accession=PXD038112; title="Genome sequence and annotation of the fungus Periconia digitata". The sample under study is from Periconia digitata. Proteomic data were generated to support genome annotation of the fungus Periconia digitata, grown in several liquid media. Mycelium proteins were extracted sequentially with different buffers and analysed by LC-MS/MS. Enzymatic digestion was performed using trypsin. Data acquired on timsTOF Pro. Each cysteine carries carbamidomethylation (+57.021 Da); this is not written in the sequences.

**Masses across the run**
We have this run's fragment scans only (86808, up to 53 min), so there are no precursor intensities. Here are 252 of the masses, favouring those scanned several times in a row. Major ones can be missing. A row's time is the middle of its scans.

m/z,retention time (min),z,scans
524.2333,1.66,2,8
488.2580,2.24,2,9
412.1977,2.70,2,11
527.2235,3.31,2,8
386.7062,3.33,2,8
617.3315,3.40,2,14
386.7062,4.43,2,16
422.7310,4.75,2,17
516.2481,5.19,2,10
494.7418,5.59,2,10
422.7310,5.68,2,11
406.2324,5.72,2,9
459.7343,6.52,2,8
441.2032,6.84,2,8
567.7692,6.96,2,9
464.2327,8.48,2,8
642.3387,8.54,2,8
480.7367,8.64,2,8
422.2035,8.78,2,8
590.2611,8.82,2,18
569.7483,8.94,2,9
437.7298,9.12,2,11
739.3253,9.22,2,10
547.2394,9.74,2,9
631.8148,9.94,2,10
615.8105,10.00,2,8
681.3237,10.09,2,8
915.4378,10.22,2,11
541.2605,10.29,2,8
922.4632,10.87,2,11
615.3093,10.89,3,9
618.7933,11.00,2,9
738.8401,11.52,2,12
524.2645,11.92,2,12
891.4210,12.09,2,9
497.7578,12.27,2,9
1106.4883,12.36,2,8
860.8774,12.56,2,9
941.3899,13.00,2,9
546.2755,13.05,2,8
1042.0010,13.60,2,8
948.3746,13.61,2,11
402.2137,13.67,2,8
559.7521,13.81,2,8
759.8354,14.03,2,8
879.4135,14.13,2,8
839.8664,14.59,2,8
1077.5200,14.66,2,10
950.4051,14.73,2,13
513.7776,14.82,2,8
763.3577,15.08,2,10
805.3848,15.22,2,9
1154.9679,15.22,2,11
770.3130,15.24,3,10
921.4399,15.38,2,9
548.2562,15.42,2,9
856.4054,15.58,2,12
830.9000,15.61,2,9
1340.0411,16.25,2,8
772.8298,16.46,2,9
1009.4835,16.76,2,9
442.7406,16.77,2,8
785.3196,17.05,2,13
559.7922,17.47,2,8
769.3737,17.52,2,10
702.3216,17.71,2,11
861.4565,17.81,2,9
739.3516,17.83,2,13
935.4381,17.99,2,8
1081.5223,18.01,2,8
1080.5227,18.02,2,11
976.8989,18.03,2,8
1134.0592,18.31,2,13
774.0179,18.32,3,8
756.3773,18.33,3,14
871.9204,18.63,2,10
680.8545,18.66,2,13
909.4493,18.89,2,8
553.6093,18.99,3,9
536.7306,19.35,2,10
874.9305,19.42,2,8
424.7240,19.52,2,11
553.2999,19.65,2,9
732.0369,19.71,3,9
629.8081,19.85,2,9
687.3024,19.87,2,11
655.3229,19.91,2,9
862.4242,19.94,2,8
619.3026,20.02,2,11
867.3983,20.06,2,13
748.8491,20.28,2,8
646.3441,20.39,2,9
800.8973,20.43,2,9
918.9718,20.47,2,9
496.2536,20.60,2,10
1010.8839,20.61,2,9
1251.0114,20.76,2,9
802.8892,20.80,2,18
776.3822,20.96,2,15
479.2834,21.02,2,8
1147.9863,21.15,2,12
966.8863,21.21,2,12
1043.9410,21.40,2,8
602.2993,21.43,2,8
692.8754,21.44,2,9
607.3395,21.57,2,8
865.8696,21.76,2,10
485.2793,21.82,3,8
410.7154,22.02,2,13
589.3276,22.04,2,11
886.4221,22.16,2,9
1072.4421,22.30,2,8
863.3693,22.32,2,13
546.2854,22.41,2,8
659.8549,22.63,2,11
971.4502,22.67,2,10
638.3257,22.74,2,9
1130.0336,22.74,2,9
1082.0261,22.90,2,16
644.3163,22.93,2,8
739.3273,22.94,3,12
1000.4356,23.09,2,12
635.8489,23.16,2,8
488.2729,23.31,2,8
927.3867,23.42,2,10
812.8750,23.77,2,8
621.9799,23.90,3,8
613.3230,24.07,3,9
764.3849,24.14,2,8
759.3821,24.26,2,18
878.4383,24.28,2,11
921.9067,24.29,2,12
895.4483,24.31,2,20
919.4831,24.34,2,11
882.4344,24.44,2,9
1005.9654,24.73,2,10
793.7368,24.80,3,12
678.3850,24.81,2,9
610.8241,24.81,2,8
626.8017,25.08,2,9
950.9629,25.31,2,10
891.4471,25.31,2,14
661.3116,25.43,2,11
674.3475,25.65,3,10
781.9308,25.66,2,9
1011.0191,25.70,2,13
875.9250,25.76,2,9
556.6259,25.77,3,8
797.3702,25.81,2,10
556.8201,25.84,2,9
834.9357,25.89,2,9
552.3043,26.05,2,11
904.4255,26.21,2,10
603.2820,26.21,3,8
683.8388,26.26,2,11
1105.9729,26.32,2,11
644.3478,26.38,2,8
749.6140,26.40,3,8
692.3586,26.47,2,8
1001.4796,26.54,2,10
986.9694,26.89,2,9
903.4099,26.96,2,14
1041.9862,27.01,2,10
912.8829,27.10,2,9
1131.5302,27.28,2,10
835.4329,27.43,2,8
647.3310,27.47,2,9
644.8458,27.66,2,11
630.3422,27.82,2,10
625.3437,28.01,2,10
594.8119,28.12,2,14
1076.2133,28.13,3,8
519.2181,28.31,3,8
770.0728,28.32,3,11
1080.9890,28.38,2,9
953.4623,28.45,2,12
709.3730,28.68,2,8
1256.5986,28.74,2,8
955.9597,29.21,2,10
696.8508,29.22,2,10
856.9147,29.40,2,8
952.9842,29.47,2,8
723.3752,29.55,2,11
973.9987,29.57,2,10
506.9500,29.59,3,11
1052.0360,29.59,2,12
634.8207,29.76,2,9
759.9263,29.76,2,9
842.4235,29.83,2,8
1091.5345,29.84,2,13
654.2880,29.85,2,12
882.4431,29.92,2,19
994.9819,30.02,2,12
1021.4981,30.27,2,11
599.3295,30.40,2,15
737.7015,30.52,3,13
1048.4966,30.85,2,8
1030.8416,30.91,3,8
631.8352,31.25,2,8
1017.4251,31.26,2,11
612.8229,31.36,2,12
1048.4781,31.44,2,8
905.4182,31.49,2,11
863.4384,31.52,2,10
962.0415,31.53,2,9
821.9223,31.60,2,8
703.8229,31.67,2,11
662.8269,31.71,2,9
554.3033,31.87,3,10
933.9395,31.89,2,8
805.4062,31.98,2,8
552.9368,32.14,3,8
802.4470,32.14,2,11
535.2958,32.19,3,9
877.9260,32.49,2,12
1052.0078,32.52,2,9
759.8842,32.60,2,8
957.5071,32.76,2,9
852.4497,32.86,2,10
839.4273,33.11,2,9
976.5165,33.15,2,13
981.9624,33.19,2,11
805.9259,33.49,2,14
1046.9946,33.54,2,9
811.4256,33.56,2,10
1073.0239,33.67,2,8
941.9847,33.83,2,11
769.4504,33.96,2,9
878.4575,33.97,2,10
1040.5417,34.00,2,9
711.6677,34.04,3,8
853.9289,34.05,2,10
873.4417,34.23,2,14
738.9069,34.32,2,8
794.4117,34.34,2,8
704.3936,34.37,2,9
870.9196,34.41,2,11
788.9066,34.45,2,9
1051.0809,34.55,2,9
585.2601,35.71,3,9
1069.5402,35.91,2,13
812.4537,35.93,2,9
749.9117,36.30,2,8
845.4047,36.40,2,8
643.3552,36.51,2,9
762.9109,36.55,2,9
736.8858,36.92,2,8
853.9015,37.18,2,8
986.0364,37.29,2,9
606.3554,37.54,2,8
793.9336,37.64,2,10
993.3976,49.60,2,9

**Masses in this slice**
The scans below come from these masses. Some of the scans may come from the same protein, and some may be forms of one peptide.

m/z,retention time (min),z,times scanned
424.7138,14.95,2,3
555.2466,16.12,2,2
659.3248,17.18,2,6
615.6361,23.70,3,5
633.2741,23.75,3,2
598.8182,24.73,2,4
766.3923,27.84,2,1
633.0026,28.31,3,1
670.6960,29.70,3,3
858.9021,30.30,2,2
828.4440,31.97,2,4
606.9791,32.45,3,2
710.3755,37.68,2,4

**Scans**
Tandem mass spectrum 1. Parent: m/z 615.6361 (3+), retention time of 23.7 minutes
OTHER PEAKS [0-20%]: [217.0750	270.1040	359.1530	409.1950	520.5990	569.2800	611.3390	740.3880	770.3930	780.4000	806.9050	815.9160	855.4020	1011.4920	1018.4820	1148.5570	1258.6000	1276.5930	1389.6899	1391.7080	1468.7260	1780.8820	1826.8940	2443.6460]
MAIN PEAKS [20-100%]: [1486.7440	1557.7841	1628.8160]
Peak labels:
ion	m/z
y5	611.3390
y7	855.4020
y9	1011.4920
y10	1148.5570
y12	1389.6899
y13	1486.7440
y14	1557.7841
y15	1628.8160
b4	359.1530
y11-H2O	1258.6000
y13-H2O	1468.7260
y14-H2O^2	770.3930
b3-H2O	270.1040
b8-NH3^2	409.1950
Likeliest peptide: DTAAPLQHGVDESYTLK [near certain, 99%]
Protein: Beta-hexosaminidase (PDIGIT_LOCUS11909, A0A9W4UMM9)

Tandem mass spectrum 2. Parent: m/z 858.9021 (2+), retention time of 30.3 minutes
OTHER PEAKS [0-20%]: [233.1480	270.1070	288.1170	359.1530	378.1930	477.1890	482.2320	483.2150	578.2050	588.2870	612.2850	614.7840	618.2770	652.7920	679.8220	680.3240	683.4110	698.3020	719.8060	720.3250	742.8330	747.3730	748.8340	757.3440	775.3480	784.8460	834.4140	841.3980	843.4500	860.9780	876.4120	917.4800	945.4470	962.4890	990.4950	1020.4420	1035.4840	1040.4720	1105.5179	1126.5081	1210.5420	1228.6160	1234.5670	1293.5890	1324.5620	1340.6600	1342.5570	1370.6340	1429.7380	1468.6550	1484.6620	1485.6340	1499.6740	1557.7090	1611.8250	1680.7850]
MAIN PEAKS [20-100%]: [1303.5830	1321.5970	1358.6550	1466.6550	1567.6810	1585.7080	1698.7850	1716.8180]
Peak labels:
ion	m/z
y2	233.1480
y5	612.2850
y12	1358.6550
y12^2	679.8220
b3	288.1170
b4	359.1530
b8	834.4140
b10	990.4950
b11	1105.5179
b12	1234.5670
b13	1321.5970
b14	1484.6620
b14^2	742.8330
b15	1585.7080
y12-H2O	1340.6600
b3-H2O	270.1070
b7-NH3	680.3240
b13-H2O	1303.5830
b13-NH3^2	652.7920
b14-H2O	1466.6550
b15-H2O	1567.6810
b15-NH3^2	784.8460
a15	1557.7090
Likeliest peptide: DTAAPLQHGVDESYTL [near certain, 99%]
Protein: Beta-hexosaminidase (PDIGIT_LOCUS11909, A0A9W4UMM9)

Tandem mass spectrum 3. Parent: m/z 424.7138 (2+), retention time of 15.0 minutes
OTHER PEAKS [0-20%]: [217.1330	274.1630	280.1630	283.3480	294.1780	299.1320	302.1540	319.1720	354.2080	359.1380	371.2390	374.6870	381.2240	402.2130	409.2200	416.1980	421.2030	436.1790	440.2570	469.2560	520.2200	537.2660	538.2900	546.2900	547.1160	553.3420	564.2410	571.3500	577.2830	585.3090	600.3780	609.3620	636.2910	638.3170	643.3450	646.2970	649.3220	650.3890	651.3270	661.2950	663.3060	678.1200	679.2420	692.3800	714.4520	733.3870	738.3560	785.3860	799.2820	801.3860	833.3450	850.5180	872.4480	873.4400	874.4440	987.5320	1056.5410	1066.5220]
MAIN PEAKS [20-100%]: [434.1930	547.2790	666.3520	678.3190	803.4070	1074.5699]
Peak labels:
ion	m/z
y3	319.1720
y4	434.1930
y5	547.2790
y6	678.3190
b3	302.1540
y6-NH3	661.2950
a3	274.1630
parent-NH3^2	416.1980
Likeliest peptide: GIMIDSGR [near certain, 98%]
Protein: Beta-hexosaminidase (PDIGIT_LOCUS11909, A0A9W4UMM9)
Probable second peptide in the scan: SLSLAHQTYVR (3+, m/z 425.56): y5 666.3520, y6 803.4070, y7 874.4440, y8 987.5320

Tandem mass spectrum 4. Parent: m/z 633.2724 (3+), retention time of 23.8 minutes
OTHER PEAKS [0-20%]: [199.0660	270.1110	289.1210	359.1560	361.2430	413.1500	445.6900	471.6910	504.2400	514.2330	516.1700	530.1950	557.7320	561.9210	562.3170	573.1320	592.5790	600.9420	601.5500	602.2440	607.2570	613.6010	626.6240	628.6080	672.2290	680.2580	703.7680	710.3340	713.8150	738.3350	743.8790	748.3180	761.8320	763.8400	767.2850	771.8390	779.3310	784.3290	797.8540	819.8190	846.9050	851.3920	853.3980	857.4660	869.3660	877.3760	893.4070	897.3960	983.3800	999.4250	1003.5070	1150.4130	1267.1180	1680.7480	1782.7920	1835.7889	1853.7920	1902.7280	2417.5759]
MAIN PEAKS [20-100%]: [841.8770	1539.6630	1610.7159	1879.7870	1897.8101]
Peak labels: no ion series assigned
Likeliest peptide: no peptide assigned

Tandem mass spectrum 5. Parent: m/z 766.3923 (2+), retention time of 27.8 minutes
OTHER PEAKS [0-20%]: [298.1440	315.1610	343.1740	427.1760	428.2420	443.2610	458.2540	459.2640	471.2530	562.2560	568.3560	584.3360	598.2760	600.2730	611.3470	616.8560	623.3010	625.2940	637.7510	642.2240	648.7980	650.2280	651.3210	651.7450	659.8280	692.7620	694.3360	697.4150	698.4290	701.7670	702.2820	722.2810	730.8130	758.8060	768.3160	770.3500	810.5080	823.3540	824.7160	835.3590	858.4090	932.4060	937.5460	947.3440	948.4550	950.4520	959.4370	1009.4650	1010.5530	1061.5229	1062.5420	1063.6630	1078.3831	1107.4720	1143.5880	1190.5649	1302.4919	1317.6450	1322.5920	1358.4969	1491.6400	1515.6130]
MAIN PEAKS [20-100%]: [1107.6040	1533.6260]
Peak labels:
ion	m/z
y5	562.2560
y6	722.2810
y7	835.3590
y8	948.4550
y9	1061.5229
y11	1317.6450
b4	471.2530
b5	584.3360
b6	697.4150
b7	810.5080
a4	443.2610
Likeliest peptide: TLQQIIICDGTNR [near certain, 99%]
Protein: Beta-hexosaminidase (PDIGIT_LOCUS11909, A0A9W4UMM9)

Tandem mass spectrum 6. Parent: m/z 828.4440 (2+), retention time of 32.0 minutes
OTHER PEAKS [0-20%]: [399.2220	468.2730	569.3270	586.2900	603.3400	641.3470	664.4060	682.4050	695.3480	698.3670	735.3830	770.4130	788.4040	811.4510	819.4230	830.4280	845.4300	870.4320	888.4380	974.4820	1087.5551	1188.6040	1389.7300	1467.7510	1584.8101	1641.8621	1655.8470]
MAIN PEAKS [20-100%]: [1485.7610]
Peak labels:
ion	m/z
y7	788.4040
y8	845.4300
y9	974.4820
y10	1087.5551
y11	1188.6040
y14	1485.7610
y15	1584.8101
b5	468.2730
b6	569.3270
b7	682.4050
b8	811.4510
y7-H2O	770.4130
y11-NH3^2	586.2900
y14-H2O	1467.7510
b7-H2O	664.4060
parent-H2O^2	819.4230
int. PSLT	399.2220
int. PSLTLE	641.3470
Likeliest peptide: AVPSLTLEGADNELVK [very likely, 90%]
Protein: Beta-hexosaminidase (PDIGIT_LOCUS11909, A0A9W4UMM9)

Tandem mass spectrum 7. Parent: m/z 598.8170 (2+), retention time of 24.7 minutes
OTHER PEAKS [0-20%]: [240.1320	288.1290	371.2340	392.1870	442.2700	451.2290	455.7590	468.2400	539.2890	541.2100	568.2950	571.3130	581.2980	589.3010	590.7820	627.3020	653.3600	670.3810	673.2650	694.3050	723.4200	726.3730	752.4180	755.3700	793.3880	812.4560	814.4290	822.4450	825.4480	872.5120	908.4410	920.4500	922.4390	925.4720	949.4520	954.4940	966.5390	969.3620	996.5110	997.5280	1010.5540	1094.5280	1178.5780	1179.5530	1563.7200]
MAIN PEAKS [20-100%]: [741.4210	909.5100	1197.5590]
Peak labels:
ion	m/z
y3	371.2340
y4	442.2700
y5	571.3130
y6	670.3810
y7	741.4210
y8	812.4560
y9	909.5100
y10	1010.5540
b2	288.1290
b7	755.3700
y6-NH3	653.3600
y7-H2O	723.4200
int. PAA	240.1320
int. PAAVE	468.2400
Likeliest peptide: WTPAAVEAPVR [near certain, 99%]
Protein: Beta-hexosaminidase (PDIGIT_LOCUS11909, A0A9W4UMM9)

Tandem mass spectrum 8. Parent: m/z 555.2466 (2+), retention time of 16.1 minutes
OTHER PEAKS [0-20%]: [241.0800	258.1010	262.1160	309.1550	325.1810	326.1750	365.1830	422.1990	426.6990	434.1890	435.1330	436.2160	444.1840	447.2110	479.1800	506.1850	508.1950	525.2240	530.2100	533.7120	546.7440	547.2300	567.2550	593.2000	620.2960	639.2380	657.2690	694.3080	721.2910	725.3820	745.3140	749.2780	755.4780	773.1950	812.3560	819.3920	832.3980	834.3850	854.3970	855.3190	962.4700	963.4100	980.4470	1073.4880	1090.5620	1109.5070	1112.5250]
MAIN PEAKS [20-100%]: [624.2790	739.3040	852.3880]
Peak labels:
ion	m/z
y3	365.1830
y4	436.2160
y5	567.2550
y6	624.2790
y7	739.3040
y8	852.3880
y8^2	426.6990
y9	980.4470
b7	745.3140
y7-H2O	721.2910
y8-H2O	834.3850
y9-NH3	963.4100
b2-NH3	241.0800
b5-H2O	525.2240
Likeliest peptide: EQIDGMAMSK [near certain, 99%]
Protein: Beta-hexosaminidase (PDIGIT_LOCUS11909, A0A9W4UMM9)

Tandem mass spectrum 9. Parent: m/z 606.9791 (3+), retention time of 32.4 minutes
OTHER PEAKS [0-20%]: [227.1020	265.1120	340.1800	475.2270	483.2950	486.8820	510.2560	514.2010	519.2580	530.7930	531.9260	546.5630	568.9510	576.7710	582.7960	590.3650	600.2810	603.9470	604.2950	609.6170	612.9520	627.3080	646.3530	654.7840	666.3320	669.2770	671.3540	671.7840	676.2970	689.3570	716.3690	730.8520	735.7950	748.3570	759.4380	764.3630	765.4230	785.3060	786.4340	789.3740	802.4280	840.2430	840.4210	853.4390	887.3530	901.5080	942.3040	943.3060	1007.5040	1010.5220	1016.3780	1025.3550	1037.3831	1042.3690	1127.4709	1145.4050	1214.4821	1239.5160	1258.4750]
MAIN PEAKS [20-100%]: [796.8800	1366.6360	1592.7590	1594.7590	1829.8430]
Peak labels:
ion	m/z
y7	853.4390
y9	1007.5040
y13^2	748.3570
y14	1592.7590
y14^2	796.8800
Likeliest peptide: IIPEIDMPGHANLGWR [very likely, 90%]
Protein: Beta-hexosaminidase (PDIGIT_LOCUS11909, A0A9W4UMM9)

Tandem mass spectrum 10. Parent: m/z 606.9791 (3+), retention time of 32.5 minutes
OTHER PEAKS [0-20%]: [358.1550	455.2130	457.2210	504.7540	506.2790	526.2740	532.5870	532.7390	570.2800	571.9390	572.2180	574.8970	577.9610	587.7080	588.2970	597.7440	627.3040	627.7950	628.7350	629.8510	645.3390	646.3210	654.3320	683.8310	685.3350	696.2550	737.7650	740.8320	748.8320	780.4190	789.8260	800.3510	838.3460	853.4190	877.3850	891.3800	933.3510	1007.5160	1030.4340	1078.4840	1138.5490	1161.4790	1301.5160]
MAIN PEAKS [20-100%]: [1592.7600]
Peak labels:
ion	m/z
y5	645.3390
y9	1007.5160
y10	1138.5490
y11^2	627.3040
y12^2	683.8310
y14	1592.7600
y15^2	853.4190
int. PEID	455.2130
Likeliest peptide: IIPEIDMPGHANLGWR [very likely, 90%]
Protein: Beta-hexosaminidase (PDIGIT_LOCUS11909, A0A9W4UMM9)

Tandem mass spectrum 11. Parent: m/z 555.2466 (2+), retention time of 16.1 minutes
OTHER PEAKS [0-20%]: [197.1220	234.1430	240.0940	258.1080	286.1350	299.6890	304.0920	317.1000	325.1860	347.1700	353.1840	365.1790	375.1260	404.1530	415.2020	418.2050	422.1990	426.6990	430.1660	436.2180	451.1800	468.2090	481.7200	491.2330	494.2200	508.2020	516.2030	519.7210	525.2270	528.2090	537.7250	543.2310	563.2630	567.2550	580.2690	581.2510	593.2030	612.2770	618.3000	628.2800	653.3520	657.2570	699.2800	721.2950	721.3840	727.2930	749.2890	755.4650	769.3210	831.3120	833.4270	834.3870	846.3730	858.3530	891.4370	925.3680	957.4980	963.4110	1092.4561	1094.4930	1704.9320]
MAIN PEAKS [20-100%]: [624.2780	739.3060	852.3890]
Same precursor as scan 8 and at about the same time. Recurring here: that scan's y3, y4, y5, y6, y7, y8 and y8^2.
Peak labels:
ion	m/z
y2	234.1430
y3	365.1790
y4	436.2180
y5	567.2550
y6	624.2780
y7	739.3060
y8	852.3890
y8^2	426.6990
b2	258.1080
b5	543.2310
y3-H2O	347.1700
y4-H2O	418.2050
y7-H2O	721.2950
y8-H2O	834.3870
y9-NH3	963.4110
y9-H2O^2	481.7200
b2-H2O	240.0940
b3-H2O	353.1840
b4-H2O	468.2090
b5-H2O	525.2270
b6-NH3	657.2570
b7-H2O	727.2930
b8-H2O	858.3530
int. IDG	286.1350
int. DGM	304.0920
Likeliest peptide: EQIDGMAMSK [near certain, 99%]
Protein: Beta-hexosaminidase (PDIGIT_LOCUS11909, A0A9W4UMM9)

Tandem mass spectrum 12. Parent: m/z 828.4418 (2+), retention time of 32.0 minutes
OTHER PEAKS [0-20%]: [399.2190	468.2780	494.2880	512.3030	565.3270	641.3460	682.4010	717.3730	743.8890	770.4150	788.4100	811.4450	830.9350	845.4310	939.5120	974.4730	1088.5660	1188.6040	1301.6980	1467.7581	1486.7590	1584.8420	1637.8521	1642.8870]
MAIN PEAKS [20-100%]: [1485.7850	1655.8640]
Same precursor as scan 6 and at about the same time. Recurring here: that scan's b7, b8, y7, y8, y9, y11, y14 and y15.
Peak labels:
ion	m/z
y6	717.3730
y7	788.4100
y8	845.4310
y9	974.4730
y11	1188.6040
y12	1301.6980
y14	1485.7850
y15	1584.8420
b5	468.2780
b7	682.4010
b8	811.4450
b10	939.5120
y14-H2O	1467.7581
parent	1655.8640
int. PSLT	399.2190
int. PSLTL	512.3030
int. PSLTLE	641.3460
Likeliest peptide: AVPSLTLEGADNELVK [near certain, 99%]
Protein: Beta-hexosaminidase (PDIGIT_LOCUS11909, A0A9W4UMM9)

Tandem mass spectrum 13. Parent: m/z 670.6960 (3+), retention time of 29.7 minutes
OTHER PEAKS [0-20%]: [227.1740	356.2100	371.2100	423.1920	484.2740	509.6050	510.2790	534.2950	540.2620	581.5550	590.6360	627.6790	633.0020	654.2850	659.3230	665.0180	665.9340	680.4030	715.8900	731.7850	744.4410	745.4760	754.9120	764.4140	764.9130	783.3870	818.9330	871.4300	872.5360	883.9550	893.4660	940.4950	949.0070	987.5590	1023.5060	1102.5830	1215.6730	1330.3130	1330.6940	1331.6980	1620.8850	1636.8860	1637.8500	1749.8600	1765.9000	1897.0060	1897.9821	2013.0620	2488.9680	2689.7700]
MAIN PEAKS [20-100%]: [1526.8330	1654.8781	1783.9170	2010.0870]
Peak labels:
ion	m/z
y4	534.2950
y6	744.4410
y7	872.5360
y8	987.5590
y9	1102.5830
y10	1215.6730
y11	1330.6940
y13	1526.8330
y14	1654.8781
y15	1783.9170
y16	1897.0060
y16^2	949.0070
y16^3	633.0020
b2	227.1740
b4	484.2740
b6	680.4030
y13-H2O^2	754.9120
y14-H2O	1636.8860
y14-NH3	1637.8500
y14-H2O^2	818.9330
y15-H2O	1765.9000
y15-NH3^2	883.9550
y16-NH3^2	940.4950
parent-NH3^3	665.0180
parent	2010.0870
int. PVDID	540.2620
y11 isotope	1331.6980
Likeliest peptide: IIEQPVDIDDKPLYPVR [near certain, 99%]
Protein: Beta-hexosaminidase (PDIGIT_LOCUS11909, A0A9W4UMM9)

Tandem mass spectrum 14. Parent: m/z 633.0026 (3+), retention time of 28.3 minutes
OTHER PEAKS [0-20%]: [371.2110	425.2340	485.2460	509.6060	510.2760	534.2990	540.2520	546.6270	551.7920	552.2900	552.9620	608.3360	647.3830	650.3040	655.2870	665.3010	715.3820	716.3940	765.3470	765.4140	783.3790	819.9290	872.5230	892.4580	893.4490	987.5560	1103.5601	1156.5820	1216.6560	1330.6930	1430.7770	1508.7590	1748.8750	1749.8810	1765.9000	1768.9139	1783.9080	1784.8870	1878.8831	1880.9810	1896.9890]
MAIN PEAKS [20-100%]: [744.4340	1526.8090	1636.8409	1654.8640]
Relative to scan 13, the neutral mass is about 113.08 Da lighter. The peaks in common include that scan's y4, y6, y7, y8, y11, y13, y14 and y15. Shifted by that mass, divided by the ion's charge: scan 13's y16^2 to 892.4580 (y15^2 here).
Peak labels:
ion	m/z
y4	534.2990
y5	647.3830
y6	744.4340
y7	872.5230
y8	987.5560
y9^2	551.7920
y10^2	608.3360
y11	1330.6930
y12^2	715.3820
y13	1526.8090
y13^3	509.6060
y14	1654.8640
y14^3	552.2900
y15	1783.9080
y15^2	892.4580
y15-H2O	1765.9000
b13-H2O	1508.7590
parent	1896.9890
int. PVDI	425.2340
int. PVDIDD	655.2870
Likeliest peptide: IEQPVDIDDKPLYPVR [near certain, 99%]
Protein: Beta-hexosaminidase (PDIGIT_LOCUS11909, A0A9W4UMM9)

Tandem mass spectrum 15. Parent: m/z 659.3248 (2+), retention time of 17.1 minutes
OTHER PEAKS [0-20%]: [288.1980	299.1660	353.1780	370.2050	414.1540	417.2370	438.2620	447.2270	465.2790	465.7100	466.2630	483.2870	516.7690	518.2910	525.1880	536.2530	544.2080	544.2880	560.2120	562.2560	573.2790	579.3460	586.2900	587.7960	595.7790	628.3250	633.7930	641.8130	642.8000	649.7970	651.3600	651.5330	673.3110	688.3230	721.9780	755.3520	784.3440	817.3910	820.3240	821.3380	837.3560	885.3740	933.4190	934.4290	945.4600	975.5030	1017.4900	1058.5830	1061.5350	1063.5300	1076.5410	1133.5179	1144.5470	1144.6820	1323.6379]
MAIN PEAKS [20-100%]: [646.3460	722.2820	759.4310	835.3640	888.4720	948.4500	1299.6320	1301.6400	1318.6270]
Compared with scan 5, the neutral mass is about 214.13 Da lighter. Shared peaks include that scan's y5, y6, y7, y8 and y9. Shifted by that mass: scan 5's b5 to 370.2050 (b3 here), b6 to 483.2870 (b4 here).
Peak labels:
ion	m/z
y4	447.2270
y5	562.2560
y6	722.2820
y7	835.3640
y8	948.4500
y9	1061.5350
b3	370.2050
b4	483.2870
y10-H2O^2	586.2900
b3-NH3	353.1780
b4-H2O	465.2790
b4-NH3	466.2630
b5-NH3	579.3460
Likeliest peptide: QQIIICDGTNR [near certain, 99%]
Protein: Beta-hexosaminidase (PDIGIT_LOCUS11909, A0A9W4UMM9)

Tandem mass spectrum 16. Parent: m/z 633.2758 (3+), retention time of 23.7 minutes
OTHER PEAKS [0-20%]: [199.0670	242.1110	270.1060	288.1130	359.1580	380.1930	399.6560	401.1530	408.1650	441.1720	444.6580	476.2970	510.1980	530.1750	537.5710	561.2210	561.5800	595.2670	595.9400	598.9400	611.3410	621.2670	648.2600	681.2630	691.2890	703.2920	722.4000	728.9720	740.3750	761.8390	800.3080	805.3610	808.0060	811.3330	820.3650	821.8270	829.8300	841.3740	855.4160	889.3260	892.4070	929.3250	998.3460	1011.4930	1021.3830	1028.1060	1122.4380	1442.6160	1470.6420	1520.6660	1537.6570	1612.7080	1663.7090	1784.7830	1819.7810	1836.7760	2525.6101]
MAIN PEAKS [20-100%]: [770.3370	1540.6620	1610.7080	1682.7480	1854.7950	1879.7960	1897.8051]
Peak labels: no ion series assigned
Likeliest peptide: none found

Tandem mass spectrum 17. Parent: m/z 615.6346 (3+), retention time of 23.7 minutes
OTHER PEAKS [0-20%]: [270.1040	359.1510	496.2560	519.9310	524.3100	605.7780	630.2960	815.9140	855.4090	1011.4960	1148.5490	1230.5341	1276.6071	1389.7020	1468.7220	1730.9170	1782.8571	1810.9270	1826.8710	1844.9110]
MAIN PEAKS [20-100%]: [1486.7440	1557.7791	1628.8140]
Same precursor as scan 1 and at about the same time. Shared peaks include that scan's b4, y7, y9, y10, y12, y13, y14 and y15.
Peak labels:
ion	m/z
y4	524.3100
y7	855.4090
y9	1011.4960
y10	1148.5490
y11	1276.6071
y12	1389.7020
y13	1486.7440
y14	1557.7791
y14^3	519.9310
y15	1628.8140
b4	359.1510
y11-NH3^2	630.2960
y13-H2O	1468.7220
b3-H2O	270.1040
Likeliest peptide: DTAAPLQHGVDESYTLK [near certain, 99%]
Protein: Beta-hexosaminidase (PDIGIT_LOCUS11909, A0A9W4UMM9)

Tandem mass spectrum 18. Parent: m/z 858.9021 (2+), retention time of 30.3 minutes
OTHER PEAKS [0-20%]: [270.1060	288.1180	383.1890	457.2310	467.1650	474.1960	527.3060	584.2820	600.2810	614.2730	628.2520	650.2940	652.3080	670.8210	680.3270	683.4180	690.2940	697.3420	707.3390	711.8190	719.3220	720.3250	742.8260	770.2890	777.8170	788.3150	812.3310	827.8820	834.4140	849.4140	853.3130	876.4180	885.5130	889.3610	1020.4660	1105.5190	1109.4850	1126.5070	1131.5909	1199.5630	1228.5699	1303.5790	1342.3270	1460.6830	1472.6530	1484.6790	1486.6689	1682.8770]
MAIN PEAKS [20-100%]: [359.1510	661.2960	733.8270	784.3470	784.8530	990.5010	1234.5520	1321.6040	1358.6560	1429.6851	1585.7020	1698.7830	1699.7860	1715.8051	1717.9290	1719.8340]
Same precursor as scan 2 and at about the same time. Recurring here: scan 2's b10, b11, b12, b13, b14, b14^2, b15 and y12.
Peak labels:
ion	m/z
y9	1020.4660
y12	1358.6560
y13	1429.6851
b3	288.1180
b4	359.1510
b7	697.3420
b8	834.4140
b10	990.5010
b11	1105.5190
b12	1234.5520
b13	1321.6040
b13^2	661.2960
b14	1484.6790
b14^2	742.8260
b15	1585.7020
y12-H2O^2	670.8210
b3-H2O	270.1060
b7-NH3	680.3270
b13-H2O	1303.5790
b13-H2O^2	652.3080
b14-H2O^2	733.8270
b15-H2O^2	784.3470
b15-NH3^2	784.8530
Likeliest peptide: DTAAPLQHGVDESYTL [near certain, 99%]
Protein: Beta-hexosaminidase (PDIGIT_LOCUS11909, A0A9W4UMM9)

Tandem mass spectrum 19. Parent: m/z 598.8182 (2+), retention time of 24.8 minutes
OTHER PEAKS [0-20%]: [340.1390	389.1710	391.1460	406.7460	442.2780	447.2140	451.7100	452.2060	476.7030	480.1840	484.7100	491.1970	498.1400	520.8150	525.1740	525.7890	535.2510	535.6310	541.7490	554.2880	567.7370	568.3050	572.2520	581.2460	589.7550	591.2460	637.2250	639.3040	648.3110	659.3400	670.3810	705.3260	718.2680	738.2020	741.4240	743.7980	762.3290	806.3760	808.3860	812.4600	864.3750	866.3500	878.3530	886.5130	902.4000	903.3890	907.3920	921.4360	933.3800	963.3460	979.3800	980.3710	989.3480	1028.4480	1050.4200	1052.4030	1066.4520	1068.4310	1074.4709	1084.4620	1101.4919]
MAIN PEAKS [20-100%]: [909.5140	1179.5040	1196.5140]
Same precursor as scan 7 and at about the same time. Recurring here: scan 7's y4, y6, y7, y8 and y9.
Peak labels:
ion	m/z
y4	442.2780
y6	670.3810
y7	741.4240
y8	812.4600
y9	909.5140
y5-NH3	554.2880
Likeliest peptide: WTPAAVEAPVR [near certain, 99%]
Protein: Beta-hexosaminidase (PDIGIT_LOCUS11909, A0A9W4UMM9)

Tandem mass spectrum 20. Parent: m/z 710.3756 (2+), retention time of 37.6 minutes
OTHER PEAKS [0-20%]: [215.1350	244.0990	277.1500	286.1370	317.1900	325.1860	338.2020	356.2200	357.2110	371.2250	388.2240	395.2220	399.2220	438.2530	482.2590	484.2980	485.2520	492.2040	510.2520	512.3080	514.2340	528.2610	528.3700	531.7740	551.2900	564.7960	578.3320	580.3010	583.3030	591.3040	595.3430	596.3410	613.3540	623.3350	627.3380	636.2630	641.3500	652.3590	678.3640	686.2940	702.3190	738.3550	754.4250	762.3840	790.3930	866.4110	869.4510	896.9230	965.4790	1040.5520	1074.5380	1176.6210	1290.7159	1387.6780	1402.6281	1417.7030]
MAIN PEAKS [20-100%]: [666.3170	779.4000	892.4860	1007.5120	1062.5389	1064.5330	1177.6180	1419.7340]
Peak labels:
ion	m/z
y3	317.1900
y4	388.2240
y5	551.2900
y6	666.3170
y7	779.4000
y8	892.4860
y9	1007.5120
y10	1064.5330
y11	1177.6180
y12	1290.7159
b3	356.2200
b5	528.2610
b6	641.3500
b7	754.4250
b8	869.4510
y7-NH3	762.3840
y11-H2O^2	580.3010
b3-H2O	338.2020
b4-H2O	395.2220
b5-H2O	510.2520
b6-H2O	623.3350
a2	215.1350
a6	613.3540
parent	1419.7340
int. LGD	286.1370
int. ILGD	399.2220
Likeliest peptide: EILGDIIDYAAAR [near certain, 99%]
Protein: Beta-hexosaminidase (PDIGIT_LOCUS11909, A0A9W4UMM9)
Probable second peptide in the scan: DQIPVQMLFGDR (2+, m/z 709.85): y6 738.3550, y7 866.4110, y8 965.4790, y9 1062.5389

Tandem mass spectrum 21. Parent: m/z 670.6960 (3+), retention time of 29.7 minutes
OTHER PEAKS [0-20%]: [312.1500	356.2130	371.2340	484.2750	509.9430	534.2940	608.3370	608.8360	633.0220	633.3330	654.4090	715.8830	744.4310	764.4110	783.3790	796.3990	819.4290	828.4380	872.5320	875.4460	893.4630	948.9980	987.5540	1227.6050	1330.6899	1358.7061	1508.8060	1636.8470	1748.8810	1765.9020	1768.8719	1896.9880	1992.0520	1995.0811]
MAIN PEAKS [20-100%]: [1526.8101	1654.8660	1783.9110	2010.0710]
The same precursor as scan 13 and at about the same time. Recurring here: that scan's y7, y8, y11, y13, y14, y15, y16 and y16^2.
Peak labels:
ion	m/z
y3	371.2340
y4	534.2940
y6	744.4310
y7	872.5320
y8	987.5540
y10^2	608.3370
y11	1330.6899
y13	1526.8101
y14	1654.8660
y15	1783.9110
y16	1896.9880
y16^2	948.9980
b3	356.2130
b4	484.2750
y13-H2O	1508.8060
y14-H2O	1636.8470
y14-NH3^2	819.4290
y15-H2O	1765.9020
parent	2010.0710
int. PVD	312.1500
Likeliest peptide: IIEQPVDIDDKPLYPVR [near certain, 99%]
Protein: Beta-hexosaminidase (PDIGIT_LOCUS11909, A0A9W4UMM9)

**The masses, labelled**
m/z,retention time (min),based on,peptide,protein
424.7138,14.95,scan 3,GIMIDSGR,Beta-hexosaminidase (A0A9W4UMM9)
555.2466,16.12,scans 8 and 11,EQIDGMAMSK,Beta-hexosaminidase (A0A9W4UMM9)
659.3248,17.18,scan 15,QQIIICDGTNR,Beta-hexosaminidase (A0A9W4UMM9)
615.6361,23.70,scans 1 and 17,DTAAPLQHGVDESYTLK,Beta-hexosaminidase (A0A9W4UMM9)
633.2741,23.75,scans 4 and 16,unassigned,-
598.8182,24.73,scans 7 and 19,WTPAAVEAPVR,Beta-hexosaminidase (A0A9W4UMM9)
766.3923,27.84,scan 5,TLQQIIICDGTNR,Beta-hexosaminidase (A0A9W4UMM9)
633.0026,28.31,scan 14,IEQPVDIDDKPLYPVR,Beta-hexosaminidase (A0A9W4UMM9)
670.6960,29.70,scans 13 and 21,IIEQPVDIDDKPLYPVR,Beta-hexosaminidase (A0A9W4UMM9)
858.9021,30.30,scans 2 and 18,DTAAPLQHGVDESYTL,Beta-hexosaminidase (A0A9W4UMM9)
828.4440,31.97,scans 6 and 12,AVPSLTLEGADNELVK,Beta-hexosaminidase (A0A9W4UMM9)
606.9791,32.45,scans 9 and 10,IIPEIDMPGHANLGWR,Beta-hexosaminidase (A0A9W4UMM9)
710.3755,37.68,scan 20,EILGDIIDYAAAR,Beta-hexosaminidase (A0A9W4UMM9)

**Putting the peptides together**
- Scans 1, 2, 3, 5, 6, 7, 8, 9, 10, 11, 12, 13, 14, 15, 17, 18, 19, 20 and 21: 12 peptides of Beta-hexosaminidase (PDIGIT_LOCUS11909, A0A9W4UMM9). These scans cover residues 42-57, 72-82, 123-139, 163-200, 210-219, 257-269 and 273-288 of its 614 residues.